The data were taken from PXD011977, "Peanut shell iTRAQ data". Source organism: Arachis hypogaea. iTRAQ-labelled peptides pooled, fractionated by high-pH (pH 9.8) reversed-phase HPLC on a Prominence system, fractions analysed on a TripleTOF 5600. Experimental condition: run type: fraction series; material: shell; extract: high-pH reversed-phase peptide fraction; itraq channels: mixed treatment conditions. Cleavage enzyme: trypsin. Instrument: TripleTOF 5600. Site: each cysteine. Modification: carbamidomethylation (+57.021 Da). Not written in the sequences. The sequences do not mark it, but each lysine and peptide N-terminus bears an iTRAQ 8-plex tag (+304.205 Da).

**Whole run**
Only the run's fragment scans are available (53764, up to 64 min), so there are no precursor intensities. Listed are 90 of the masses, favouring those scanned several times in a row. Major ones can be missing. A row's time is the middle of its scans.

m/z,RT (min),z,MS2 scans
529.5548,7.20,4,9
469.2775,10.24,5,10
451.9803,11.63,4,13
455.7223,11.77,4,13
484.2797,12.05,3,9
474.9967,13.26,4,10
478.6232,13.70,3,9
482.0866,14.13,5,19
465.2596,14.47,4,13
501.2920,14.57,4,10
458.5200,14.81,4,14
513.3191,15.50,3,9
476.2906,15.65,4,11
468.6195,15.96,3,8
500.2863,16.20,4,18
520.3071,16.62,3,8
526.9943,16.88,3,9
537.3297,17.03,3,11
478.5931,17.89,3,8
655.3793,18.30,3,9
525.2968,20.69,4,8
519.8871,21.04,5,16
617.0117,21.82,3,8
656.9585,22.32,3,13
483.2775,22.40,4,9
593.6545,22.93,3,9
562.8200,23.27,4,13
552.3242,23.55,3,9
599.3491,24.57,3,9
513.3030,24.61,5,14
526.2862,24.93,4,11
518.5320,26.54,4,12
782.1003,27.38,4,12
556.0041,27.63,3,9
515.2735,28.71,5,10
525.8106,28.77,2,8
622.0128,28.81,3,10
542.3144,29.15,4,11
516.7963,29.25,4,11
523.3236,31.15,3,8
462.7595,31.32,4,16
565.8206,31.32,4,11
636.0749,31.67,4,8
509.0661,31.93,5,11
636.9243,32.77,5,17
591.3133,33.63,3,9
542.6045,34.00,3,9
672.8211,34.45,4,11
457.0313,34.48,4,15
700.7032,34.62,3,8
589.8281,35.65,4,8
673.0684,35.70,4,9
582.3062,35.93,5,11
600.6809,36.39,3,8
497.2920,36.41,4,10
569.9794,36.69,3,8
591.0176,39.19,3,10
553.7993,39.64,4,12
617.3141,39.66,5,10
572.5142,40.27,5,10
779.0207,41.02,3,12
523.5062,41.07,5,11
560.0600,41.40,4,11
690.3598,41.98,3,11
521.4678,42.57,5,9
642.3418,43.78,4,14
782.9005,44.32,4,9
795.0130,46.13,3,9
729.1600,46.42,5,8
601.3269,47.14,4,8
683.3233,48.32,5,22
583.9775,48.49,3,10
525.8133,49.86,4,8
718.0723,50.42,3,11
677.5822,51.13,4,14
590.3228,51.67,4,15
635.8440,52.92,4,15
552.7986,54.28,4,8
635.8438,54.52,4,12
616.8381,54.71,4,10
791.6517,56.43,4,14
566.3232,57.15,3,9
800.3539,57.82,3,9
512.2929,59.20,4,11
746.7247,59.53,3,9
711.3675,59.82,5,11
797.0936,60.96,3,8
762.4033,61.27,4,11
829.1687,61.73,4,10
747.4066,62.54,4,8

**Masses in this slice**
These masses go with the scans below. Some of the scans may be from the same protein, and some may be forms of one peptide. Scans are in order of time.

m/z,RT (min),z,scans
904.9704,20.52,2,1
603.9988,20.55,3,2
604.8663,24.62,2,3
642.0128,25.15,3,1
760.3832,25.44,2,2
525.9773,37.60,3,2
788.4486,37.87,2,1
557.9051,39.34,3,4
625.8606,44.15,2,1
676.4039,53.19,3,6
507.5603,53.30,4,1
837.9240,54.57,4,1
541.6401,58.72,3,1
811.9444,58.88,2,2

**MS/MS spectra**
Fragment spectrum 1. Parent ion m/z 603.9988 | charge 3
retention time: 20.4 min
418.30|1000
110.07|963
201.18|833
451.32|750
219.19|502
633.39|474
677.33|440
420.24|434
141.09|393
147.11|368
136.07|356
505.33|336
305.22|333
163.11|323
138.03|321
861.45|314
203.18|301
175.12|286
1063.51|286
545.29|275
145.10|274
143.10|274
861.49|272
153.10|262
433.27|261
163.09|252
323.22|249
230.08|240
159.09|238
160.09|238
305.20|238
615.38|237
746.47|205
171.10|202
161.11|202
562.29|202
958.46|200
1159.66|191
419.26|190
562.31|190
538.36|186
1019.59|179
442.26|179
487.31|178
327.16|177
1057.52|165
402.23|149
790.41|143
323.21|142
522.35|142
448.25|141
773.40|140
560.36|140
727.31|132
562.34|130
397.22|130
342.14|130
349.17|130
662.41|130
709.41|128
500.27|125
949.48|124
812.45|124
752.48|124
Ranked matches: {"ISQLN[+0.9840]SAIDNVSSR at M+1": "75%", "ISQLNSAIDNVSSR at M+2": "15%"}
The extra dalton could be deamidation or an isotope peak.
Explained peaks, taking the likeliest candidate:
418.30|1000 b1
110.07|963 ?
201.18|833 ?
451.32|750 ?
219.19|502 ?
633.39|474 b3
677.33|440 y6
420.24|434 ?
141.09|393 ?
147.11|368 ?
136.07|356 ?
505.33|336 b2
305.22|333 ?
163.11|323 ?
138.03|321 ?
861.45|314 y8
203.18|301 ?
175.12|286 y1
1063.51|286 y10
545.29|275 ?
145.10|274 ?
143.10|274 ?
861.49|272 b5
153.10|262 ?
433.27|261 ?
163.09|252 ?
323.22|249 ?
230.08|240 ?
159.09|238 ?
160.09|238 ?
305.20|238 ?
615.38|237 b3-H2O
746.47|205 b4
171.10|202 ?
161.11|202 ?
562.29|202 y5
958.46|200 ?
1159.66|191 ?
419.26|190 ?
562.31|190 ?
538.36|186 ?
1019.59|179 b7
442.26|179 ?
487.31|178 ?
327.16|177 ?
1057.52|165 ?
402.23|149 ?
790.41|143 y7
323.21|142 ?
522.35|142 ?
448.25|141 y4
773.40|140 ?
560.36|140 ?
727.31|132 ?
562.34|130 ?
397.22|130 ?
342.14|130 ?
349.17|130 ?
662.41|130 ?
709.41|128 ?
500.27|125 ?
949.48|124 ?
812.45|124 ?
752.48|124 ?

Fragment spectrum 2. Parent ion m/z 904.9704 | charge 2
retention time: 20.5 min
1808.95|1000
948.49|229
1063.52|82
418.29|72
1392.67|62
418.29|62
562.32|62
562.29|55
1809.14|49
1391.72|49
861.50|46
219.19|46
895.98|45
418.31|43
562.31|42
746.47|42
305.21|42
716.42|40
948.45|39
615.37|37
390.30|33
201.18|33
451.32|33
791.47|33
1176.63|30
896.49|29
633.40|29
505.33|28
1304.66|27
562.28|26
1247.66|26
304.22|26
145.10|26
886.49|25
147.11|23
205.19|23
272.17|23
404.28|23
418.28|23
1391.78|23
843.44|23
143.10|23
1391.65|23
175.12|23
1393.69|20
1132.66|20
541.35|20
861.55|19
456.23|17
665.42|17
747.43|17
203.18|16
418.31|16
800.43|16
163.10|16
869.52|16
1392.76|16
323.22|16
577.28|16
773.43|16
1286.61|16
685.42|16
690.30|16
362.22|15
Ranked matches: {"ISQLN[+0.9840]SAIDNVSSR": "99%"}
Explained peaks:
1808.95|1000 precursor
948.49|229 y9
1063.52|82 y10
418.29|72 b1
1392.67|62 ?
418.29|62 ?
562.32|62 ?
562.29|55 y5
1809.14|49 ?
1391.72|49 ?
861.50|46 b5
219.19|46 ?
895.98|45 precursor-H2O++
418.31|43 ?
562.31|42 ?
746.47|42 b4
305.21|42 ?
716.42|40 ?
948.45|39 ?
615.37|37 b3-H2O
390.30|33 a1
201.18|33 ?
451.32|33 ?
791.47|33 ?
1176.63|30 ?
896.49|29 ?
633.40|29 ?
505.33|28 b2
1304.66|27 y12
562.28|26 ?
1247.66|26 b9
304.22|26 ?
145.10|26 ?
886.49|25 ?
147.11|23 ?
205.19|23 ?
272.17|23 ?
404.28|23 ?
418.28|23 ?
1391.78|23 ?
843.44|23 y8-H2O
143.10|23 ?
1391.65|23 y13
175.12|23 y1
1393.69|20 ?
1132.66|20 b8
541.35|20 ?
861.55|19 ?
456.23|17 ?
665.42|17 ?
747.43|17 ?
203.18|16 ?
418.31|16 ?
800.43|16 ?
163.10|16 ?
869.52|16 ?
1392.76|16 ?
323.22|16 ?
577.28|16 ?
773.43|16 ?
1286.61|16 y12-H2O
685.42|16 ?
690.30|16 ?
362.22|15 ?

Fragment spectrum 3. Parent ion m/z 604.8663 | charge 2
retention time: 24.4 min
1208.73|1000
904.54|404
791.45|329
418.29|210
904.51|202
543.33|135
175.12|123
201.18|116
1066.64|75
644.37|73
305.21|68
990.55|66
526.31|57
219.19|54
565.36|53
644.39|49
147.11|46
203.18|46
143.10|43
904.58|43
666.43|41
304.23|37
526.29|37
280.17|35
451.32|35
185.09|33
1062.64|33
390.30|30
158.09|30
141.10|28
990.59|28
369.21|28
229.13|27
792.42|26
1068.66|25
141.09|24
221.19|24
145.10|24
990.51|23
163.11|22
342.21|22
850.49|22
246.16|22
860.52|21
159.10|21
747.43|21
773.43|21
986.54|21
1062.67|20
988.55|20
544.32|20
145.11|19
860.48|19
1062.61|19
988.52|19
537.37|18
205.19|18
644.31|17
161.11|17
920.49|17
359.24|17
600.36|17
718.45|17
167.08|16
Ranked matches: {"LFTPSLAR": "99%"}
Explained peaks:
1208.73|1000 precursor
904.54|404 ?
791.45|329 y7
418.29|210 b1
904.51|202 ?
543.33|135 y5
175.12|123 y1
201.18|116 ?
1066.64|75 ?
644.37|73 y6
305.21|68 ?
990.55|66 ?
526.31|57 y5-NH3
219.19|54 ?
565.36|53 b2
644.39|49 ?
147.11|46 ?
203.18|46 ?
143.10|43 ?
904.58|43 ?
666.43|41 b3
304.23|37 ?
526.29|37 ?
280.17|35 ?
451.32|35 ?
185.09|33 ?
1062.64|33 ?
390.30|30 a1
158.09|30 ?
141.10|28 ?
990.59|28 ?
369.21|28 PSLA internal
229.13|27 y2-NH3
792.42|26 ?
1068.66|25 ?
141.09|24 ?
221.19|24 ?
145.10|24 ?
990.51|23 ?
163.11|22 ?
342.21|22 y3-NH3
850.49|22 b5
246.16|22 y2
860.52|21 ?
159.10|21 ?
747.43|21 ?
773.43|21 y7-H2O
986.54|21 ?
1062.67|20 ?
988.55|20 ?
544.32|20 ?
145.11|19 ?
860.48|19 ?
1062.61|19 ?
988.52|19 ?
537.37|18 a2
205.19|18 ?
644.31|17 ?
161.11|17 ?
920.49|17 ?
359.24|17 y3
600.36|17 ?
718.45|17 ?
167.08|16 ?

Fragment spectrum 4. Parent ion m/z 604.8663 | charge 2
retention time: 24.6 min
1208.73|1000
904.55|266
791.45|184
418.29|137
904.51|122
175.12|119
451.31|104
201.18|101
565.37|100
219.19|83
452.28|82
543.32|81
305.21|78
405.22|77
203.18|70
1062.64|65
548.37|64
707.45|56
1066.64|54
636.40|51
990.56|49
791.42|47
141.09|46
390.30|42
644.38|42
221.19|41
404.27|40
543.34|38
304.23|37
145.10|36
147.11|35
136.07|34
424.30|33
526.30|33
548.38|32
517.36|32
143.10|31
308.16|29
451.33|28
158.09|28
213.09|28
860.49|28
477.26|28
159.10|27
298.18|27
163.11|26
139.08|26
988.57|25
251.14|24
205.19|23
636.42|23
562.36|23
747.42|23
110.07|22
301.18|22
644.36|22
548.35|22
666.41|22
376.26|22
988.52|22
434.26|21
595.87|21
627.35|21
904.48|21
The same precursor as scan 3 and at about the same time. The peaks in common include that scan's b1, b2, b3, y1, y5, y6 and y7.
Ranked matches: {"LFTPSLAR": "98%"}
Explained peaks:
1208.73|1000 precursor
904.55|266 ?
791.45|184 y7
418.29|137 b1
904.51|122 ?
175.12|119 y1
451.31|104 ?
201.18|101 ?
565.37|100 b2
219.19|83 ?
452.28|82 ?
543.32|81 y5
305.21|78 ?
405.22|77 ?
203.18|70 ?
1062.64|65 ?
548.37|64 ?
707.45|56 ?
1066.64|54 ?
636.40|51 ?
990.56|49 ?
791.42|47 ?
141.09|46 ?
390.30|42 a1
644.38|42 y6
221.19|41 ?
404.27|40 ?
543.34|38 ?
304.23|37 ?
145.10|36 ?
147.11|35 ?
136.07|34 ?
424.30|33 ?
526.30|33 y5-NH3
548.38|32 ?
517.36|32 ?
143.10|31 ?
308.16|29 ?
451.33|28 ?
158.09|28 y1-NH3
213.09|28 ?
860.49|28 ?
477.26|28 ?
159.10|27 ?
298.18|27 ?
163.11|26 ?
139.08|26 ?
988.57|25 ?
251.14|24 ?
205.19|23 ?
636.42|23 ?
562.36|23 ?
747.42|23 ?
110.07|22 ?
301.18|22 ?
644.36|22 ?
548.35|22 ?
666.41|22 b3
376.26|22 ?
988.52|22 ?
434.26|21 ?
595.87|21 precursor-H2O++
627.35|21 y6-NH3
904.48|21 ?

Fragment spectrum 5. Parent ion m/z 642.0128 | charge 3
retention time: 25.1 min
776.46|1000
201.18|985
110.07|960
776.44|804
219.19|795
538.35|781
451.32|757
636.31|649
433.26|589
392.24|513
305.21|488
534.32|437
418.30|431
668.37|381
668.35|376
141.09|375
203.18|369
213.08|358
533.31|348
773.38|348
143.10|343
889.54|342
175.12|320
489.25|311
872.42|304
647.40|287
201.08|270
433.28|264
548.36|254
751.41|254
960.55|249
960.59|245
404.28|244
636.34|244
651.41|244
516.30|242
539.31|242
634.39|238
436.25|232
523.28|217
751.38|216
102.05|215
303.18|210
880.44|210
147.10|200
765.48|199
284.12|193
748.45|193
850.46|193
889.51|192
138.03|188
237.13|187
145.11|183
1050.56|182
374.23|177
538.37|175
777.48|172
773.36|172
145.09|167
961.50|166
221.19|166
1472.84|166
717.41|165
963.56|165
Ranked matches: {"IDTPTELVDLNHPR": "90%"}
Explained peaks:
776.46|1000 ?
201.18|985 ?
110.07|960 Imm-H
776.44|804 ?
219.19|795 ?
538.35|781 ?
451.32|757 ?
636.31|649 ?
433.26|589 ?
392.24|513 ?
305.21|488 ?
534.32|437 ?
418.30|431 b1
668.37|381 ?
668.35|376 ?
141.09|375 ?
203.18|369 ?
213.08|358 ?
533.31|348 b2
773.38|348 ?
143.10|343 ?
889.54|342 ?
175.12|320 y1
489.25|311 ?
872.42|304 ?
647.40|287 ?
201.08|270 ?
433.28|264 ?
548.36|254 ?
751.41|254 ?
960.55|249 ?
960.59|245 ?
404.28|244 ?
636.34|244 precursor-NH3+++
651.41|244 ?
516.30|242 ?
539.31|242 ?
634.39|238 ?
436.25|232 ?
523.28|217 y4
751.38|216 y6
102.05|215 ?
303.18|210 ?
880.44|210 ?
147.10|200 ?
765.48|199 ?
284.12|193 ?
748.45|193 ?
850.46|193 y7
889.51|192 ?
138.03|188 ?
237.13|187 ?
145.11|183 ?
1050.56|182 ?
374.23|177 ?
538.37|175 ?
777.48|172 ?
773.36|172 ?
145.09|167 ?
961.50|166 b6
221.19|166 ?
1472.84|166 ?
717.41|165 ?
963.56|165 ?

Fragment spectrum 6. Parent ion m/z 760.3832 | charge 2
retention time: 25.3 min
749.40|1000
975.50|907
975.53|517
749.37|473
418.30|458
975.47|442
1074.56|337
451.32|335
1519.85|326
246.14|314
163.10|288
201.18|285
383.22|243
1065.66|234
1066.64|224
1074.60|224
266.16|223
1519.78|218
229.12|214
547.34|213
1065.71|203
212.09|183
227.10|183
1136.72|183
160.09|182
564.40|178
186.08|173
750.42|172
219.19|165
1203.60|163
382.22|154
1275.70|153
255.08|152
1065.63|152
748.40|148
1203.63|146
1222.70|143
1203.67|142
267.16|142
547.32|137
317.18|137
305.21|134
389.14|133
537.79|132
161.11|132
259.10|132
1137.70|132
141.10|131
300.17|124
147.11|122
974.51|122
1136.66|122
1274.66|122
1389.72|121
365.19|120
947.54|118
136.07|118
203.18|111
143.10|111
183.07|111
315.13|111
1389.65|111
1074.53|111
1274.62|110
Ranked matches: {"IESDPEVEANI": "99%"}
Explained peaks:
749.40|1000 b4
975.50|907 b6
975.53|517 ?
749.37|473 ?
418.30|458 b1
975.47|442 ?
1074.56|337 b7
451.32|335 ?
1519.85|326 ?
246.14|314 y2
163.10|288 ?
201.18|285 ?
383.22|243 ?
1065.66|234 ?
1066.64|224 ?
1074.60|224 ?
266.16|223 ?
1519.78|218 precursor
229.12|214 y2-NH3
547.34|213 b2
1065.71|203 ?
212.09|183 ?
227.10|183 ?
1136.72|183 ?
160.09|182 ?
564.40|178 ?
186.08|173 ?
750.42|172 ?
219.19|165 ?
1203.60|163 b8
382.22|154 ?
1275.70|153 ?
255.08|152 ?
1065.63|152 ?
748.40|148 ?
1203.63|146 ?
1222.70|143 ?
1203.67|142 ?
267.16|142 ?
547.32|137 ?
317.18|137 y3
305.21|134 ?
389.14|133 ?
537.79|132 ?
161.11|132 ?
259.10|132 ?
1137.70|132 ?
141.10|131 ?
300.17|124 ?
147.11|122 ?
974.51|122 ?
1136.66|122 ?
1274.66|122 b9
1389.72|121 ?
365.19|120 ?
947.54|118 ?
136.07|118 ?
203.18|111 ?
143.10|111 ?
183.07|111 ?
315.13|111 ?
1389.65|111 ?
1074.53|111 ?
1274.62|110 ?

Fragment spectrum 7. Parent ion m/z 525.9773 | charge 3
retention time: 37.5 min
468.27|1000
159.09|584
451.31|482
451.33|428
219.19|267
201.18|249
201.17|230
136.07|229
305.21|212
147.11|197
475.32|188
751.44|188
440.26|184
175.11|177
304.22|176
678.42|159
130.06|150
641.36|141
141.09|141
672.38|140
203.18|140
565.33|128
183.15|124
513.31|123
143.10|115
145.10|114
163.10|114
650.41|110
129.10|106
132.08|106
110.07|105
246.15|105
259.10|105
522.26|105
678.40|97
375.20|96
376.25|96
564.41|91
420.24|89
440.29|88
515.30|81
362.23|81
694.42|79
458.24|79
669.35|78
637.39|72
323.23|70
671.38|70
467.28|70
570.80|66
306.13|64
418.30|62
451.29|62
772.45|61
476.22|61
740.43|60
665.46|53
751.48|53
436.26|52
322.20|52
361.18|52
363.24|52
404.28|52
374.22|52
Ranked matches: {"YPLFGGWK": "99%"}
Explained peaks:
468.27|1000 b1
159.09|584 Imm-W
451.31|482 y1
451.33|428 ?
219.19|267 ?
201.18|249 ?
201.17|230 ?
136.07|229 Imm-Y
305.21|212 ?
147.11|197 ?
475.32|188 ?
751.44|188 y4
440.26|184 ?
175.11|177 ?
304.22|176 ?
678.42|159 b3
130.06|150 ?
641.36|141 ?
141.09|141 ?
672.38|140 ?
203.18|140 ?
565.33|128 b2
183.15|124 ?
513.31|123 ?
143.10|115 ?
145.10|114 ?
163.10|114 ?
650.41|110 a3
129.10|106 ?
132.08|106 ?
110.07|105 ?
246.15|105 ?
259.10|105 ?
522.26|105 ?
678.40|97 ?
375.20|96 LFGG internal
376.25|96 ?
564.41|91 ?
420.24|89 ?
440.29|88 a1
515.30|81 ?
362.23|81 ?
694.42|79 y3
458.24|79 ?
669.35|78 ?
637.39|72 y2
323.23|70 ?
671.38|70 ?
467.28|70 ?
570.80|66 ?
306.13|64 ?
418.30|62 ?
451.29|62 ?
772.45|61 ?
476.22|61 ?
740.43|60 ?
665.46|53 ?
751.48|53 ?
436.26|52 ?
322.20|52 ?
361.18|52 ?
363.24|52 ?
404.28|52 ?
374.22|52 ?

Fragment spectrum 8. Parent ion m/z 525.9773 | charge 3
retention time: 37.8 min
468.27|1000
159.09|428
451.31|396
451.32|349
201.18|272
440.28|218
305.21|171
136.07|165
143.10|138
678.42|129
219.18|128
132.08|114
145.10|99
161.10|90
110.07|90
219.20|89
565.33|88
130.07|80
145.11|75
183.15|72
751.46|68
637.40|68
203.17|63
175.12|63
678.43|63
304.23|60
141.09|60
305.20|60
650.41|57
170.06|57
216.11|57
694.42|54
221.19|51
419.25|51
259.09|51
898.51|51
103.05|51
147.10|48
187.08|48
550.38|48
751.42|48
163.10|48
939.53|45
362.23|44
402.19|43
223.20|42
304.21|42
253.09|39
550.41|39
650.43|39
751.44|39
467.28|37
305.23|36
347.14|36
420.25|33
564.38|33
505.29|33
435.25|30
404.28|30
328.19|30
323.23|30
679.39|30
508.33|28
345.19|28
The same precursor as scan 7 and at about the same time. Recurring here: that scan's b1, b2, b3, y1, y2, y3 and y4.
Ranked matches: {"YPLFGGWK": "99%"}
Explained peaks:
468.27|1000 b1
159.09|428 ?
451.31|396 ?
451.32|349 y1
201.18|272 ?
440.28|218 ?
305.21|171 ?
136.07|165 ?
143.10|138 ?
678.42|129 b3
219.18|128 ?
132.08|114 ?
145.10|99 ?
161.10|90 ?
110.07|90 ?
219.20|89 ?
565.33|88 b2
130.07|80 ?
145.11|75 ?
183.15|72 ?
751.46|68 ?
637.40|68 y2
203.17|63 ?
175.12|63 ?
678.43|63 ?
304.23|60 ?
141.09|60 ?
305.20|60 ?
650.41|57 ?
170.06|57 ?
216.11|57 ?
694.42|54 y3
221.19|51 ?
419.25|51 ?
259.09|51 ?
898.51|51 y5
103.05|51 ?
147.10|48 ?
187.08|48 ?
550.38|48 ?
751.42|48 ?
163.10|48 ?
939.53|45 b6
362.23|44 ?
402.19|43 ?
223.20|42 ?
304.21|42 ?
253.09|39 ?
550.41|39 ?
650.43|39 ?
751.44|39 y4
467.28|37 ?
305.23|36 ?
347.14|36 ?
420.25|33 ?
564.38|33 ?
505.29|33 ?
435.25|30 ?
404.28|30 ?
328.19|30 ?
323.23|30 ?
679.39|30 ?
508.33|28 ?
345.19|28 ?

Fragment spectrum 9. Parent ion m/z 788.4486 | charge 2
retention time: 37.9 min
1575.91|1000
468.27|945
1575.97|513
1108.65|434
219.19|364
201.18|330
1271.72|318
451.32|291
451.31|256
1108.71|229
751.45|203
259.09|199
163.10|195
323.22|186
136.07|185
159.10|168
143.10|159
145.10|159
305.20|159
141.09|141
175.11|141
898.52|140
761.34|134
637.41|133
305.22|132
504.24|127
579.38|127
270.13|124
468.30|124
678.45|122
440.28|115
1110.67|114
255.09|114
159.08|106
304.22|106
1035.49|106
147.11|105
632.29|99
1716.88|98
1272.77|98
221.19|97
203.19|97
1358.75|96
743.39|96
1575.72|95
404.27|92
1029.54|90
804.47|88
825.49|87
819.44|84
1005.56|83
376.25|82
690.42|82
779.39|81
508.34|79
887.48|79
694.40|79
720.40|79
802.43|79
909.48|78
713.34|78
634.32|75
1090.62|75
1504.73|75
The same neutral mass as scan 7, in a different charge state and at about the same time. The peaks in common include scan 7's b1, y1, y2 and y4.
Ranked matches: {"YPLFGGWK": "99%"}
Explained peaks:
1575.91|1000 ?
468.27|945 b1
1575.97|513 ?
1108.65|434 y7
219.19|364 ?
201.18|330 ?
1271.72|318 ?
451.32|291 y1
451.31|256 ?
1108.71|229 ?
751.45|203 y4
259.09|199 ?
163.10|195 ?
323.22|186 ?
136.07|185 ?
159.10|168 ?
143.10|159 ?
145.10|159 ?
305.20|159 ?
141.09|141 ?
175.11|141 ?
898.52|140 y5
761.34|134 ?
637.41|133 y2
305.22|132 tag ion
504.24|127 ?
579.38|127 ?
270.13|124 ?
468.30|124 ?
678.45|122 ?
440.28|115 a1
1110.67|114 ?
255.09|114 ?
159.08|106 ?
304.22|106 ?
1035.49|106 ?
147.11|105 ?
632.29|99 ?
1716.88|98 ?
1272.77|98 ?
221.19|97 ?
203.19|97 ?
1358.75|96 ?
743.39|96 ?
1575.72|95 ?
404.27|92 ?
1029.54|90 ?
804.47|88 ?
825.49|87 b4
819.44|84 ?
1005.56|83 ?
376.25|82 ?
690.42|82 ?
779.39|81 ?
508.34|79 ?
887.48|79 ?
694.40|79 ?
720.40|79 ?
802.43|79 ?
909.48|78 ?
713.34|78 ?
634.32|75 ?
1090.62|75 ?
1504.73|75 ?

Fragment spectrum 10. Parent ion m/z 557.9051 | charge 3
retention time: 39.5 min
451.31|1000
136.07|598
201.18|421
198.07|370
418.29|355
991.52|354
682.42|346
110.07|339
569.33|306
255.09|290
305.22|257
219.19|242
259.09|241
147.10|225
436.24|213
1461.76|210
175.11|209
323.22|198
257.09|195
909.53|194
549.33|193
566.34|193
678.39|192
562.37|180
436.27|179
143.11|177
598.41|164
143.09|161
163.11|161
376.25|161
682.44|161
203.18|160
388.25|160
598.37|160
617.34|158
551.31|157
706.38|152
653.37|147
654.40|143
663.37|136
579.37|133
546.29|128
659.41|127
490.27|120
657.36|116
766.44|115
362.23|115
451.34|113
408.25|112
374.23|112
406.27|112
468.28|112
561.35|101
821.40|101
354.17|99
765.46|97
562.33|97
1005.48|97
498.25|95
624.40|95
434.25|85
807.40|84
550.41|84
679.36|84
Ranked matches: unknown

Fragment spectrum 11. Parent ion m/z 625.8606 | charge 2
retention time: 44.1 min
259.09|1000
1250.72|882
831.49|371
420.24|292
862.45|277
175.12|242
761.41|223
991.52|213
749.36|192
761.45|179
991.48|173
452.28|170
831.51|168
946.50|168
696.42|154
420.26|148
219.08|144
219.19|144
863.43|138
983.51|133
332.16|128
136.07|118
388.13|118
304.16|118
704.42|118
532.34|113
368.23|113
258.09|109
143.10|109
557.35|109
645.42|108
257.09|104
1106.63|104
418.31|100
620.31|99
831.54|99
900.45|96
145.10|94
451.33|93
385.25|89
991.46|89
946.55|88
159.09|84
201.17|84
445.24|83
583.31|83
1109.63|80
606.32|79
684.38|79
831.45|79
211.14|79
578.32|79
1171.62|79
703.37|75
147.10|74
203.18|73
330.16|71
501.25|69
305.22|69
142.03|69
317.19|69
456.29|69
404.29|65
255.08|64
Ranked matches: {"DWPLLFR": "85%", "other": "15%"}
Explained peaks:
259.09|1000 ?
1250.72|882 precursor
831.49|371 y6
420.24|292 b1
862.45|277 ?
175.12|242 y1
761.41|223 ?
991.52|213 ?
749.36|192 ?
761.45|179 ?
991.48|173 ?
452.28|170 ?
831.51|168 ?
946.50|168 ?
696.42|154 ?
420.26|148 ?
219.08|144 ?
219.19|144 ?
863.43|138 ?
983.51|133 ?
332.16|128 ?
136.07|118 ?
388.13|118 ?
304.16|118 ?
704.42|118 ?
532.34|113 ?
368.23|113 ?
258.09|109 ?
143.10|109 ?
557.35|109 ?
645.42|108 y5
257.09|104 ?
1106.63|104 ?
418.31|100 ?
620.31|99 ?
831.54|99 ?
900.45|96 ?
145.10|94 ?
451.33|93 ?
385.25|89 ?
991.46|89 ?
946.55|88 ?
159.09|84 ?
201.17|84 ?
445.24|83 ?
583.31|83 ?
1109.63|80 ?
606.32|79 b2
684.38|79 ?
831.45|79 ?
211.14|79 ?
578.32|79 a2
1171.62|79 ?
703.37|75 b3
147.10|74 ?
203.18|73 ?
330.16|71 ?
501.25|69 ?
305.22|69 ?
142.03|69 ?
317.19|69 ?
456.29|69 ?
404.29|65 ?
255.08|64 ?

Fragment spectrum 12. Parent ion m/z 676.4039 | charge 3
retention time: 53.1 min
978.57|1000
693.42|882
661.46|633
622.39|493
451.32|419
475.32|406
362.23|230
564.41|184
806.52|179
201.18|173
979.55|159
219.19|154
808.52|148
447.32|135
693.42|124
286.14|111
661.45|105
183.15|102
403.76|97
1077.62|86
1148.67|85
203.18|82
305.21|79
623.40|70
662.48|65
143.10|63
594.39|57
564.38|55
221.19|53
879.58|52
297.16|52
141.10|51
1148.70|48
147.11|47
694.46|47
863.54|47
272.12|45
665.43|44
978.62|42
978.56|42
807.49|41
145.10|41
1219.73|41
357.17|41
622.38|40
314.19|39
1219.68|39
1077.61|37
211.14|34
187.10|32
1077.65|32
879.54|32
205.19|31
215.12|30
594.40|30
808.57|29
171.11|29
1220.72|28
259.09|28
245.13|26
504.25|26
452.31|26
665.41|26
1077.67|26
Ranked matches: {"GIFAIGDVAAFPLK": "99%"}
Explained peaks:
978.57|1000 ?
693.42|882 b4
661.46|633 y3
622.39|493 b3
451.32|419 y1
475.32|406 b2
362.23|230 b1
564.41|184 y2
806.52|179 b5
201.18|173 ?
979.55|159 ?
219.19|154 ?
808.52|148 y4
447.32|135 a2
693.42|124 ?
286.14|111 IGD internal
661.45|105 ?
183.15|102 ?
403.76|97 ?
1077.62|86 b8
1148.67|85 b9
203.18|82 ?
305.21|79 ?
623.40|70 ?
662.48|65 ?
143.10|63 ?
594.39|57 a3
564.38|55 ?
221.19|53 ?
879.58|52 y5
297.16|52 ?
141.10|51 ?
1148.70|48 ?
147.11|47 ?
694.46|47 ?
863.54|47 b6
272.12|45 ?
665.43|44 a4
978.62|42 ?
978.56|42 b7
807.49|41 ?
145.10|41 ?
1219.73|41 ?
357.17|41 ?
622.38|40 ?
314.19|39 ?
1219.68|39 b10
1077.61|37 ?
211.14|34 ?
187.10|32 ?
1077.65|32 ?
879.54|32 ?
205.19|31 ?
215.12|30 ?
594.40|30 ?
808.57|29 ?
171.11|29 ?
1220.72|28 ?
259.09|28 ?
245.13|26 ?
504.25|26 ?
452.31|26 ?
665.41|26 ?
1077.67|26 ?

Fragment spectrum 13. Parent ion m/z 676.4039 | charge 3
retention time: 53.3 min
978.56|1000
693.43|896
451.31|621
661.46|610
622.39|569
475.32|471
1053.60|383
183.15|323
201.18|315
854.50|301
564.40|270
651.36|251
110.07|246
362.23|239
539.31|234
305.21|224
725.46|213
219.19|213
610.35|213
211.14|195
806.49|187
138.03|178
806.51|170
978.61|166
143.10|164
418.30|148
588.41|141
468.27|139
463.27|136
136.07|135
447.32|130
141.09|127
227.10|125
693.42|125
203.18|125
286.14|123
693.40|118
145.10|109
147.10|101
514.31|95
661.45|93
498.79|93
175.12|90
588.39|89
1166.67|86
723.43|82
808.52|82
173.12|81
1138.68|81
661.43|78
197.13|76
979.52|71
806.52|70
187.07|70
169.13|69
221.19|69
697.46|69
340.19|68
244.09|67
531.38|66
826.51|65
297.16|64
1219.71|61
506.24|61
The same precursor as scan 12 and at about the same time. Recurring here: scan 12's b3, b4, b5, b7, y1, y2, y3 and y4.
Ranked matches: {"GIFAIGDVAAFPLK": "99%"}
Explained peaks:
978.56|1000 b7
693.43|896 b4
451.31|621 y1
661.46|610 y3
622.39|569 b3
475.32|471 b2
1053.60|383 ?
183.15|323 ?
201.18|315 ?
854.50|301 ?
564.40|270 y2
651.36|251 ?
110.07|246 ?
362.23|239 b1
539.31|234 ?
305.21|224 ?
725.46|213 ?
219.19|213 ?
610.35|213 ?
211.14|195 ?
806.49|187 ?
138.03|178 ?
806.51|170 b5
978.61|166 ?
143.10|164 ?
418.30|148 ?
588.41|141 ?
468.27|139 ?
463.27|136 ?
136.07|135 ?
447.32|130 a2
141.09|127 ?
227.10|125 ?
693.42|125 ?
203.18|125 ?
286.14|123 ?
693.40|118 ?
145.10|109 ?
147.10|101 ?
514.31|95 ?
661.45|93 ?
498.79|93 ?
175.12|90 ?
588.39|89 ?
1166.67|86 ?
723.43|82 ?
808.52|82 y4
173.12|81 ?
1138.68|81 ?
661.43|78 ?
197.13|76 ?
979.52|71 ?
806.52|70 ?
187.07|70 ?
169.13|69 ?
221.19|69 ?
697.46|69 ?
340.19|68 ?
244.09|67 ?
531.38|66 ?
826.51|65 ?
297.16|64 ?
1219.71|61 b10
506.24|61 ?

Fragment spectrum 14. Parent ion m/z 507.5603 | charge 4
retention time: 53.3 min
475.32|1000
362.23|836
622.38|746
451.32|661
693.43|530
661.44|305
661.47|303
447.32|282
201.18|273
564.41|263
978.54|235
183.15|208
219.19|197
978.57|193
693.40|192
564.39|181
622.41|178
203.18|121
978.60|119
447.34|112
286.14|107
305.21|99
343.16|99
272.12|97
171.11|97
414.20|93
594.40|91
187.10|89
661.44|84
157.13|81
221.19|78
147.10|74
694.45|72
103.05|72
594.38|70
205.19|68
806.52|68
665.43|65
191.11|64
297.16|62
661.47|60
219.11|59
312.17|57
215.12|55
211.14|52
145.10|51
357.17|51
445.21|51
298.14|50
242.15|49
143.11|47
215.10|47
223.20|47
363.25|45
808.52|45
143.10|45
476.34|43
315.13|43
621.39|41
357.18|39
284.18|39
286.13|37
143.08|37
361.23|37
Same neutral mass as scan 12, at another charge and at about the same time. Recurring here: scan 12's b3, b4, b5, b7, y1, y2, y3 and y4.
Ranked matches: {"GIFAIGDVAAFPLK": "99%"}
Explained peaks:
475.32|1000 b2
362.23|836 b1
622.38|746 b3
451.32|661 y1
693.43|530 b4
661.44|305 y3
661.47|303 ?
447.32|282 a2
201.18|273 ?
564.41|263 y2
978.54|235 ?
183.15|208 ?
219.19|197 ?
978.57|193 b7
693.40|192 ?
564.39|181 ?
622.41|178 ?
203.18|121 ?
978.60|119 ?
447.34|112 ?
286.14|107 IGD internal
305.21|99 ?
343.16|99 GDVA internal
272.12|97 ?
171.11|97 ?
414.20|93 ?
594.40|91 a3
187.10|89 ?
661.44|84 ?
157.13|81 ?
221.19|78 ?
147.10|74 ?
694.45|72 ?
103.05|72 ?
594.38|70 ?
205.19|68 ?
806.52|68 b5
665.43|65 ?
191.11|64 ?
297.16|62 ?
661.47|60 ?
219.11|59 ?
312.17|57 ?
215.12|55 ?
211.14|52 ?
145.10|51 ?
357.17|51 ?
445.21|51 ?
298.14|50 ?
242.15|49 ?
143.11|47 ?
215.10|47 DV internal
223.20|47 ?
363.25|45 ?
808.52|45 y4
143.10|45 ?
476.34|43 ?
315.13|43 ?
621.39|41 ?
357.18|39 ?
284.18|39 ?
286.13|37 ?
143.08|37 ?
361.23|37 ?

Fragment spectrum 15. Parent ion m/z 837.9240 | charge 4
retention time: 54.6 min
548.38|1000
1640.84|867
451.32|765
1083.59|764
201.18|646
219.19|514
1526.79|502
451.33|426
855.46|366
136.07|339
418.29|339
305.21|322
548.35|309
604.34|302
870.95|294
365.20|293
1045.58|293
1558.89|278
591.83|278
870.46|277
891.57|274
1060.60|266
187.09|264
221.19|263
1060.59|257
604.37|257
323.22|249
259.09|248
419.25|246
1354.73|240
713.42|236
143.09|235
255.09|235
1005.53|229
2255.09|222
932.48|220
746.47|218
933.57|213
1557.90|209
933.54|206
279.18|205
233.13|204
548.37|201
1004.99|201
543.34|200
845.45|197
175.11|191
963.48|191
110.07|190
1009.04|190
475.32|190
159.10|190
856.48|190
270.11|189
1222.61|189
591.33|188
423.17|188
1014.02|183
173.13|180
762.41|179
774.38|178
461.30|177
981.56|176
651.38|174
Ranked matches: {"RVWWQFFGDNVGETVEIGNFDPK": "99%"}
Explained peaks:
548.38|1000 ?
1640.84|867 b10
451.32|765 y1
1083.59|764 ?
201.18|646 ?
219.19|514 ?
1526.79|502 b9
451.33|426 ?
855.46|366 ?
136.07|339 ?
418.29|339 ?
305.21|322 ?
548.35|309 ?
604.34|302 b6++
870.95|294 ?
365.20|293 ?
1045.58|293 ?
1558.89|278 ?
591.83|278 ?
870.46|277 b11++
891.57|274 ?
1060.60|266 b5
187.09|264 ?
221.19|263 ?
1060.59|257 ?
604.37|257 ?
323.22|249 ?
259.09|248 ?
419.25|246 ?
1354.73|240 b7
713.42|236 ?
143.09|235 ?
255.09|235 ?
1005.53|229 ?
2255.09|222 b16
932.48|220 ?
746.47|218 b3
933.57|213 ?
1557.90|209 ?
933.54|206 ?
279.18|205 ?
233.13|204 ?
548.37|201 y2
1004.99|201 b14-H2O++
543.34|200 ?
845.45|197 ?
175.11|191 ?
963.48|191 b13++
110.07|190 ?
1009.04|190 ?
475.32|190 ?
159.10|190 ?
856.48|190 ?
270.11|189 ?
1222.61|189 ?
591.33|188 ?
423.17|188 ?
1014.02|183 b14++
173.13|180 ?
762.41|179 ?
774.38|178 ?
461.30|177 ?
981.56|176 ?
651.38|174 ?

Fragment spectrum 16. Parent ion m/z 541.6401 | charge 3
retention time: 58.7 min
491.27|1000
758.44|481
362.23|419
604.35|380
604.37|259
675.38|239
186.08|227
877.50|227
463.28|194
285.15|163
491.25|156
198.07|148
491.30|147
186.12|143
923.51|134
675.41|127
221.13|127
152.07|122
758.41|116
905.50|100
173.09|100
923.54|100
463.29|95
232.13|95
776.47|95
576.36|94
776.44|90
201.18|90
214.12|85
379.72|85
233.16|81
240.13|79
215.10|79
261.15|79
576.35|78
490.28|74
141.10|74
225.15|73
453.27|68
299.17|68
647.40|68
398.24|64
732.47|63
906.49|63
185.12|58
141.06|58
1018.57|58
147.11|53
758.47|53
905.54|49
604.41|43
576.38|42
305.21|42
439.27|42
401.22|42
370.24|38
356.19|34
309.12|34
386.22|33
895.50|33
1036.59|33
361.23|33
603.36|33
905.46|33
Ranked matches: {"GELATFLANVANV": "99%"}
Explained peaks:
491.27|1000 b2
758.44|481 ?
362.23|419 b1
604.35|380 b3
604.37|259 ?
675.38|239 b4
186.08|227 ?
877.50|227 ?
463.28|194 a2
285.15|163 y3-H2O
491.25|156 ?
198.07|148 ?
491.30|147 ?
186.12|143 ?
923.51|134 b6
675.41|127 ?
221.13|127 ?
152.07|122 ?
758.41|116 ?
905.50|100 b6-H2O
173.09|100 ?
923.54|100 ?
463.29|95 ?
232.13|95 y2
776.47|95 ?
576.36|94 a3
776.44|90 b5
201.18|90 ?
214.12|85 ?
379.72|85 ?
233.16|81 ?
240.13|79 ?
215.10|79 y2-NH3
261.15|79 ?
576.35|78 ?
490.28|74 ?
141.10|74 ?
225.15|73 ?
453.27|68 ?
299.17|68 LAN internal
647.40|68 a4
398.24|64 ?
732.47|63 ?
906.49|63 ?
185.12|58 ?
141.06|58 ?
1018.57|58 b7-H2O
147.11|53 ?
758.47|53 ?
905.54|49 ?
604.41|43 ?
576.38|42 ?
305.21|42 ?
439.27|42 ?
401.22|42 ?
370.24|38 ?
356.19|34 ?
309.12|34 ?
386.22|33 ?
895.50|33 ?
1036.59|33 b7
361.23|33 ?
603.36|33 ?
905.46|33 ?

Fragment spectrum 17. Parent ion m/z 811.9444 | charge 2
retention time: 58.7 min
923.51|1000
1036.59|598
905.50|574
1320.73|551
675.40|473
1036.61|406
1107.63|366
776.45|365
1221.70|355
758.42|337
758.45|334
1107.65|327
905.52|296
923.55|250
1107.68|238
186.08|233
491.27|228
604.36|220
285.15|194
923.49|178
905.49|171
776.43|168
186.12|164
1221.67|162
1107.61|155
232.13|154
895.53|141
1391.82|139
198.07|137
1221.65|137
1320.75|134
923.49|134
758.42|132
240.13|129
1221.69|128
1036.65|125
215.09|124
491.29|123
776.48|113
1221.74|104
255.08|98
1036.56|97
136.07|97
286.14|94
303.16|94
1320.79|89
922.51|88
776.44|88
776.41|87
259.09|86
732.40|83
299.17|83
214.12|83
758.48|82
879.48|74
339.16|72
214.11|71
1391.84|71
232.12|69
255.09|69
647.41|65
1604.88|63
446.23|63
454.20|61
The same neutral mass as scan 16, in a different charge state and at about the same time. The peaks in common include scan 16's b2, b3, b4, b5, b6, b7 and y2.
Ranked matches: {"GELATFLANVANV": "99%"}
Explained peaks:
923.51|1000 b6
1036.59|598 b7
905.50|574 b6-H2O
1320.73|551 ?
675.40|473 b4
1036.61|406 ?
1107.63|366 b8
776.45|365 ?
1221.70|355 ?
758.42|337 b5-H2O
758.45|334 ?
1107.65|327 ?
905.52|296 ?
923.55|250 ?
1107.68|238 ?
186.08|233 ?
491.27|228 b2
604.36|220 b3
285.15|194 ?
923.49|178 ?
905.49|171 ?
776.43|168 ?
186.12|164 ?
1221.67|162 b9
1107.61|155 ?
232.13|154 y2
895.53|141 ?
1391.82|139 ?
198.07|137 ?
1221.65|137 ?
1320.75|134 b10
923.49|134 ?
758.42|132 ?
240.13|129 ?
1221.69|128 ?
1036.65|125 ?
215.09|124 ?
491.29|123 ?
776.48|113 ?
1221.74|104 ?
255.08|98 ?
1036.56|97 ?
136.07|97 ?
286.14|94 y3-NH3
303.16|94 ?
1320.79|89 ?
922.51|88 ?
776.44|88 b5
776.41|87 ?
259.09|86 ?
732.40|83 ?
299.17|83 ?
214.12|83 ?
758.48|82 ?
879.48|74 ?
339.16|72 ?
214.11|71 ?
1391.84|71 ?
232.12|69 ?
255.09|69 ?
647.41|65 a4
1604.88|63 ?
446.23|63 ?
454.20|61 ?

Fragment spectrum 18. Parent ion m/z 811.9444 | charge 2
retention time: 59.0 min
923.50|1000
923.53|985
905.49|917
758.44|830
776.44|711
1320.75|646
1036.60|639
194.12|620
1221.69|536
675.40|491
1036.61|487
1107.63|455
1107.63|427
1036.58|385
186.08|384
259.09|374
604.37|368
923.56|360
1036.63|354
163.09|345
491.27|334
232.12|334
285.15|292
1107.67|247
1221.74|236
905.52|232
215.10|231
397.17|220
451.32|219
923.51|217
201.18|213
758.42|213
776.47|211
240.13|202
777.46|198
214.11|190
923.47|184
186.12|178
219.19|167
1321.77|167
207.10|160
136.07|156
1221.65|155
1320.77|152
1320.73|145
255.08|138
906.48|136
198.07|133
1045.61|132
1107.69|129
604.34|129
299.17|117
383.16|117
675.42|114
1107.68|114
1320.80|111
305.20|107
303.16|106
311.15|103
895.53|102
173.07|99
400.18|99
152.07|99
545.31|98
Same precursor as scan 17 and at about the same time. The peaks in common include that scan's b4, b5, b6, b7, b8, b9, b10 and y2.
Ranked matches: {"GELATFLANVANV": "99%"}
Explained peaks:
923.50|1000 ?
923.53|985 ?
905.49|917 b6-H2O
758.44|830 b5-H2O
776.44|711 b5
1320.75|646 b10
1036.60|639 b7
194.12|620 ?
1221.69|536 b9
675.40|491 b4
1036.61|487 ?
1107.63|455 b8
1107.63|427 ?
1036.58|385 ?
186.08|384 ?
259.09|374 ?
604.37|368 b3
923.56|360 ?
1036.63|354 ?
163.09|345 ?
491.27|334 b2
232.12|334 y2
285.15|292 ?
1107.67|247 ?
1221.74|236 ?
905.52|232 ?
215.10|231 ?
397.17|220 ?
451.32|219 ?
923.51|217 b6
201.18|213 ?
758.42|213 ?
776.47|211 ?
240.13|202 ?
777.46|198 ?
214.11|190 ?
923.47|184 ?
186.12|178 ?
219.19|167 ?
1321.77|167 ?
207.10|160 ?
136.07|156 ?
1221.65|155 ?
1320.77|152 ?
1320.73|145 ?
255.08|138 ?
906.48|136 ?
198.07|133 ?
1045.61|132 ?
1107.69|129 ?
604.34|129 ?
299.17|117 ?
383.16|117 ?
675.42|114 ?
1107.68|114 ?
1320.80|111 ?
305.20|107 ?
303.16|106 y3
311.15|103 ?
895.53|102 ?
173.07|99 ?
400.18|99 ?
152.07|99 ?
545.31|98 ?

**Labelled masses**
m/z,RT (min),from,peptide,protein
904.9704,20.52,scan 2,ISQLN[+0.9840]SAIDNVSSR,Low-density receptor-like protein (A0A445D7H1)
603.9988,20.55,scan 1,ISQLN[+0.9840]SAIDNVSSR at M+1 (uncertain),Low-density receptor-like protein (A0A445D7H1)
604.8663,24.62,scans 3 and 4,LFTPSLAR,monodehydroascorbate reductase (NADH) (A0A444ZZ66)
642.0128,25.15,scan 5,IDTPTELVDLNHPR,2-oxoglutarate-dependent dioxygenase DAO (A0A445AIN4)
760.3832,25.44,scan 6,IESDPEVEANI,Low-density receptor-like protein (A0A445D7H1)
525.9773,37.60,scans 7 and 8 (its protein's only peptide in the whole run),YPLFGGWK,Dolichyl-diphosphooligosaccharide--protein glycosyltransferase subunit 1 (A0A445BCW2) (rests on one peptide)
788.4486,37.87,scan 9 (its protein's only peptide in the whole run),YPLFGGWK,Dolichyl-diphosphooligosaccharide--protein glycosyltransferase subunit 1 (A0A445BCW2) (rests on one peptide)
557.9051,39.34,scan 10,no label,-
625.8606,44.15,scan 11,DWPLLFR,2-oxoglutarate-dependent dioxygenase DAO (A0A445AIN4)
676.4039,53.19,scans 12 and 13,GIFAIGDVAAFPLK,monodehydroascorbate reductase (NADH) (A0A444ZZ66)
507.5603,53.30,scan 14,GIFAIGDVAAFPLK,monodehydroascorbate reductase (NADH) (A0A444ZZ66)
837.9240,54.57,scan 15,RVWWQFFGDNVGETVEIGNFDPK,monodehydroascorbate reductase (NADH) (A0A444ZZ66)
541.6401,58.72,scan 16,GELATFLANVANV,2-oxoglutarate-dependent dioxygenase DAO (A0A445AIN4)
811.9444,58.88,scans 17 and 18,GELATFLANVANV,2-oxoglutarate-dependent dioxygenase DAO (A0A445AIN4)

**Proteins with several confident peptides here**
- Scans 1, 2 and 6: 2 peptides of Low-density receptor-like protein (Ahy_A05g024897, A0A445D7H1). These scans cover residues 130-143 and 155-165 of its 165 residues.
- Scans 3, 4, 12, 13, 14 and 15: 3 peptides of monodehydroascorbate reductase (NADH) (Ahy_B03g064228, A0A444ZZ66). These scans cover residues 255-262, 345-358 and 410-432 of its 497 residues.
- Scans 5, 11, 16, 17 and 18: 3 peptides of 2-oxoglutarate-dependent dioxygenase DAO (Ahy_B02g060464, A0A445AIN4). These scans cover residues 157-163, 265-278 and 297-309 of its 309 residues.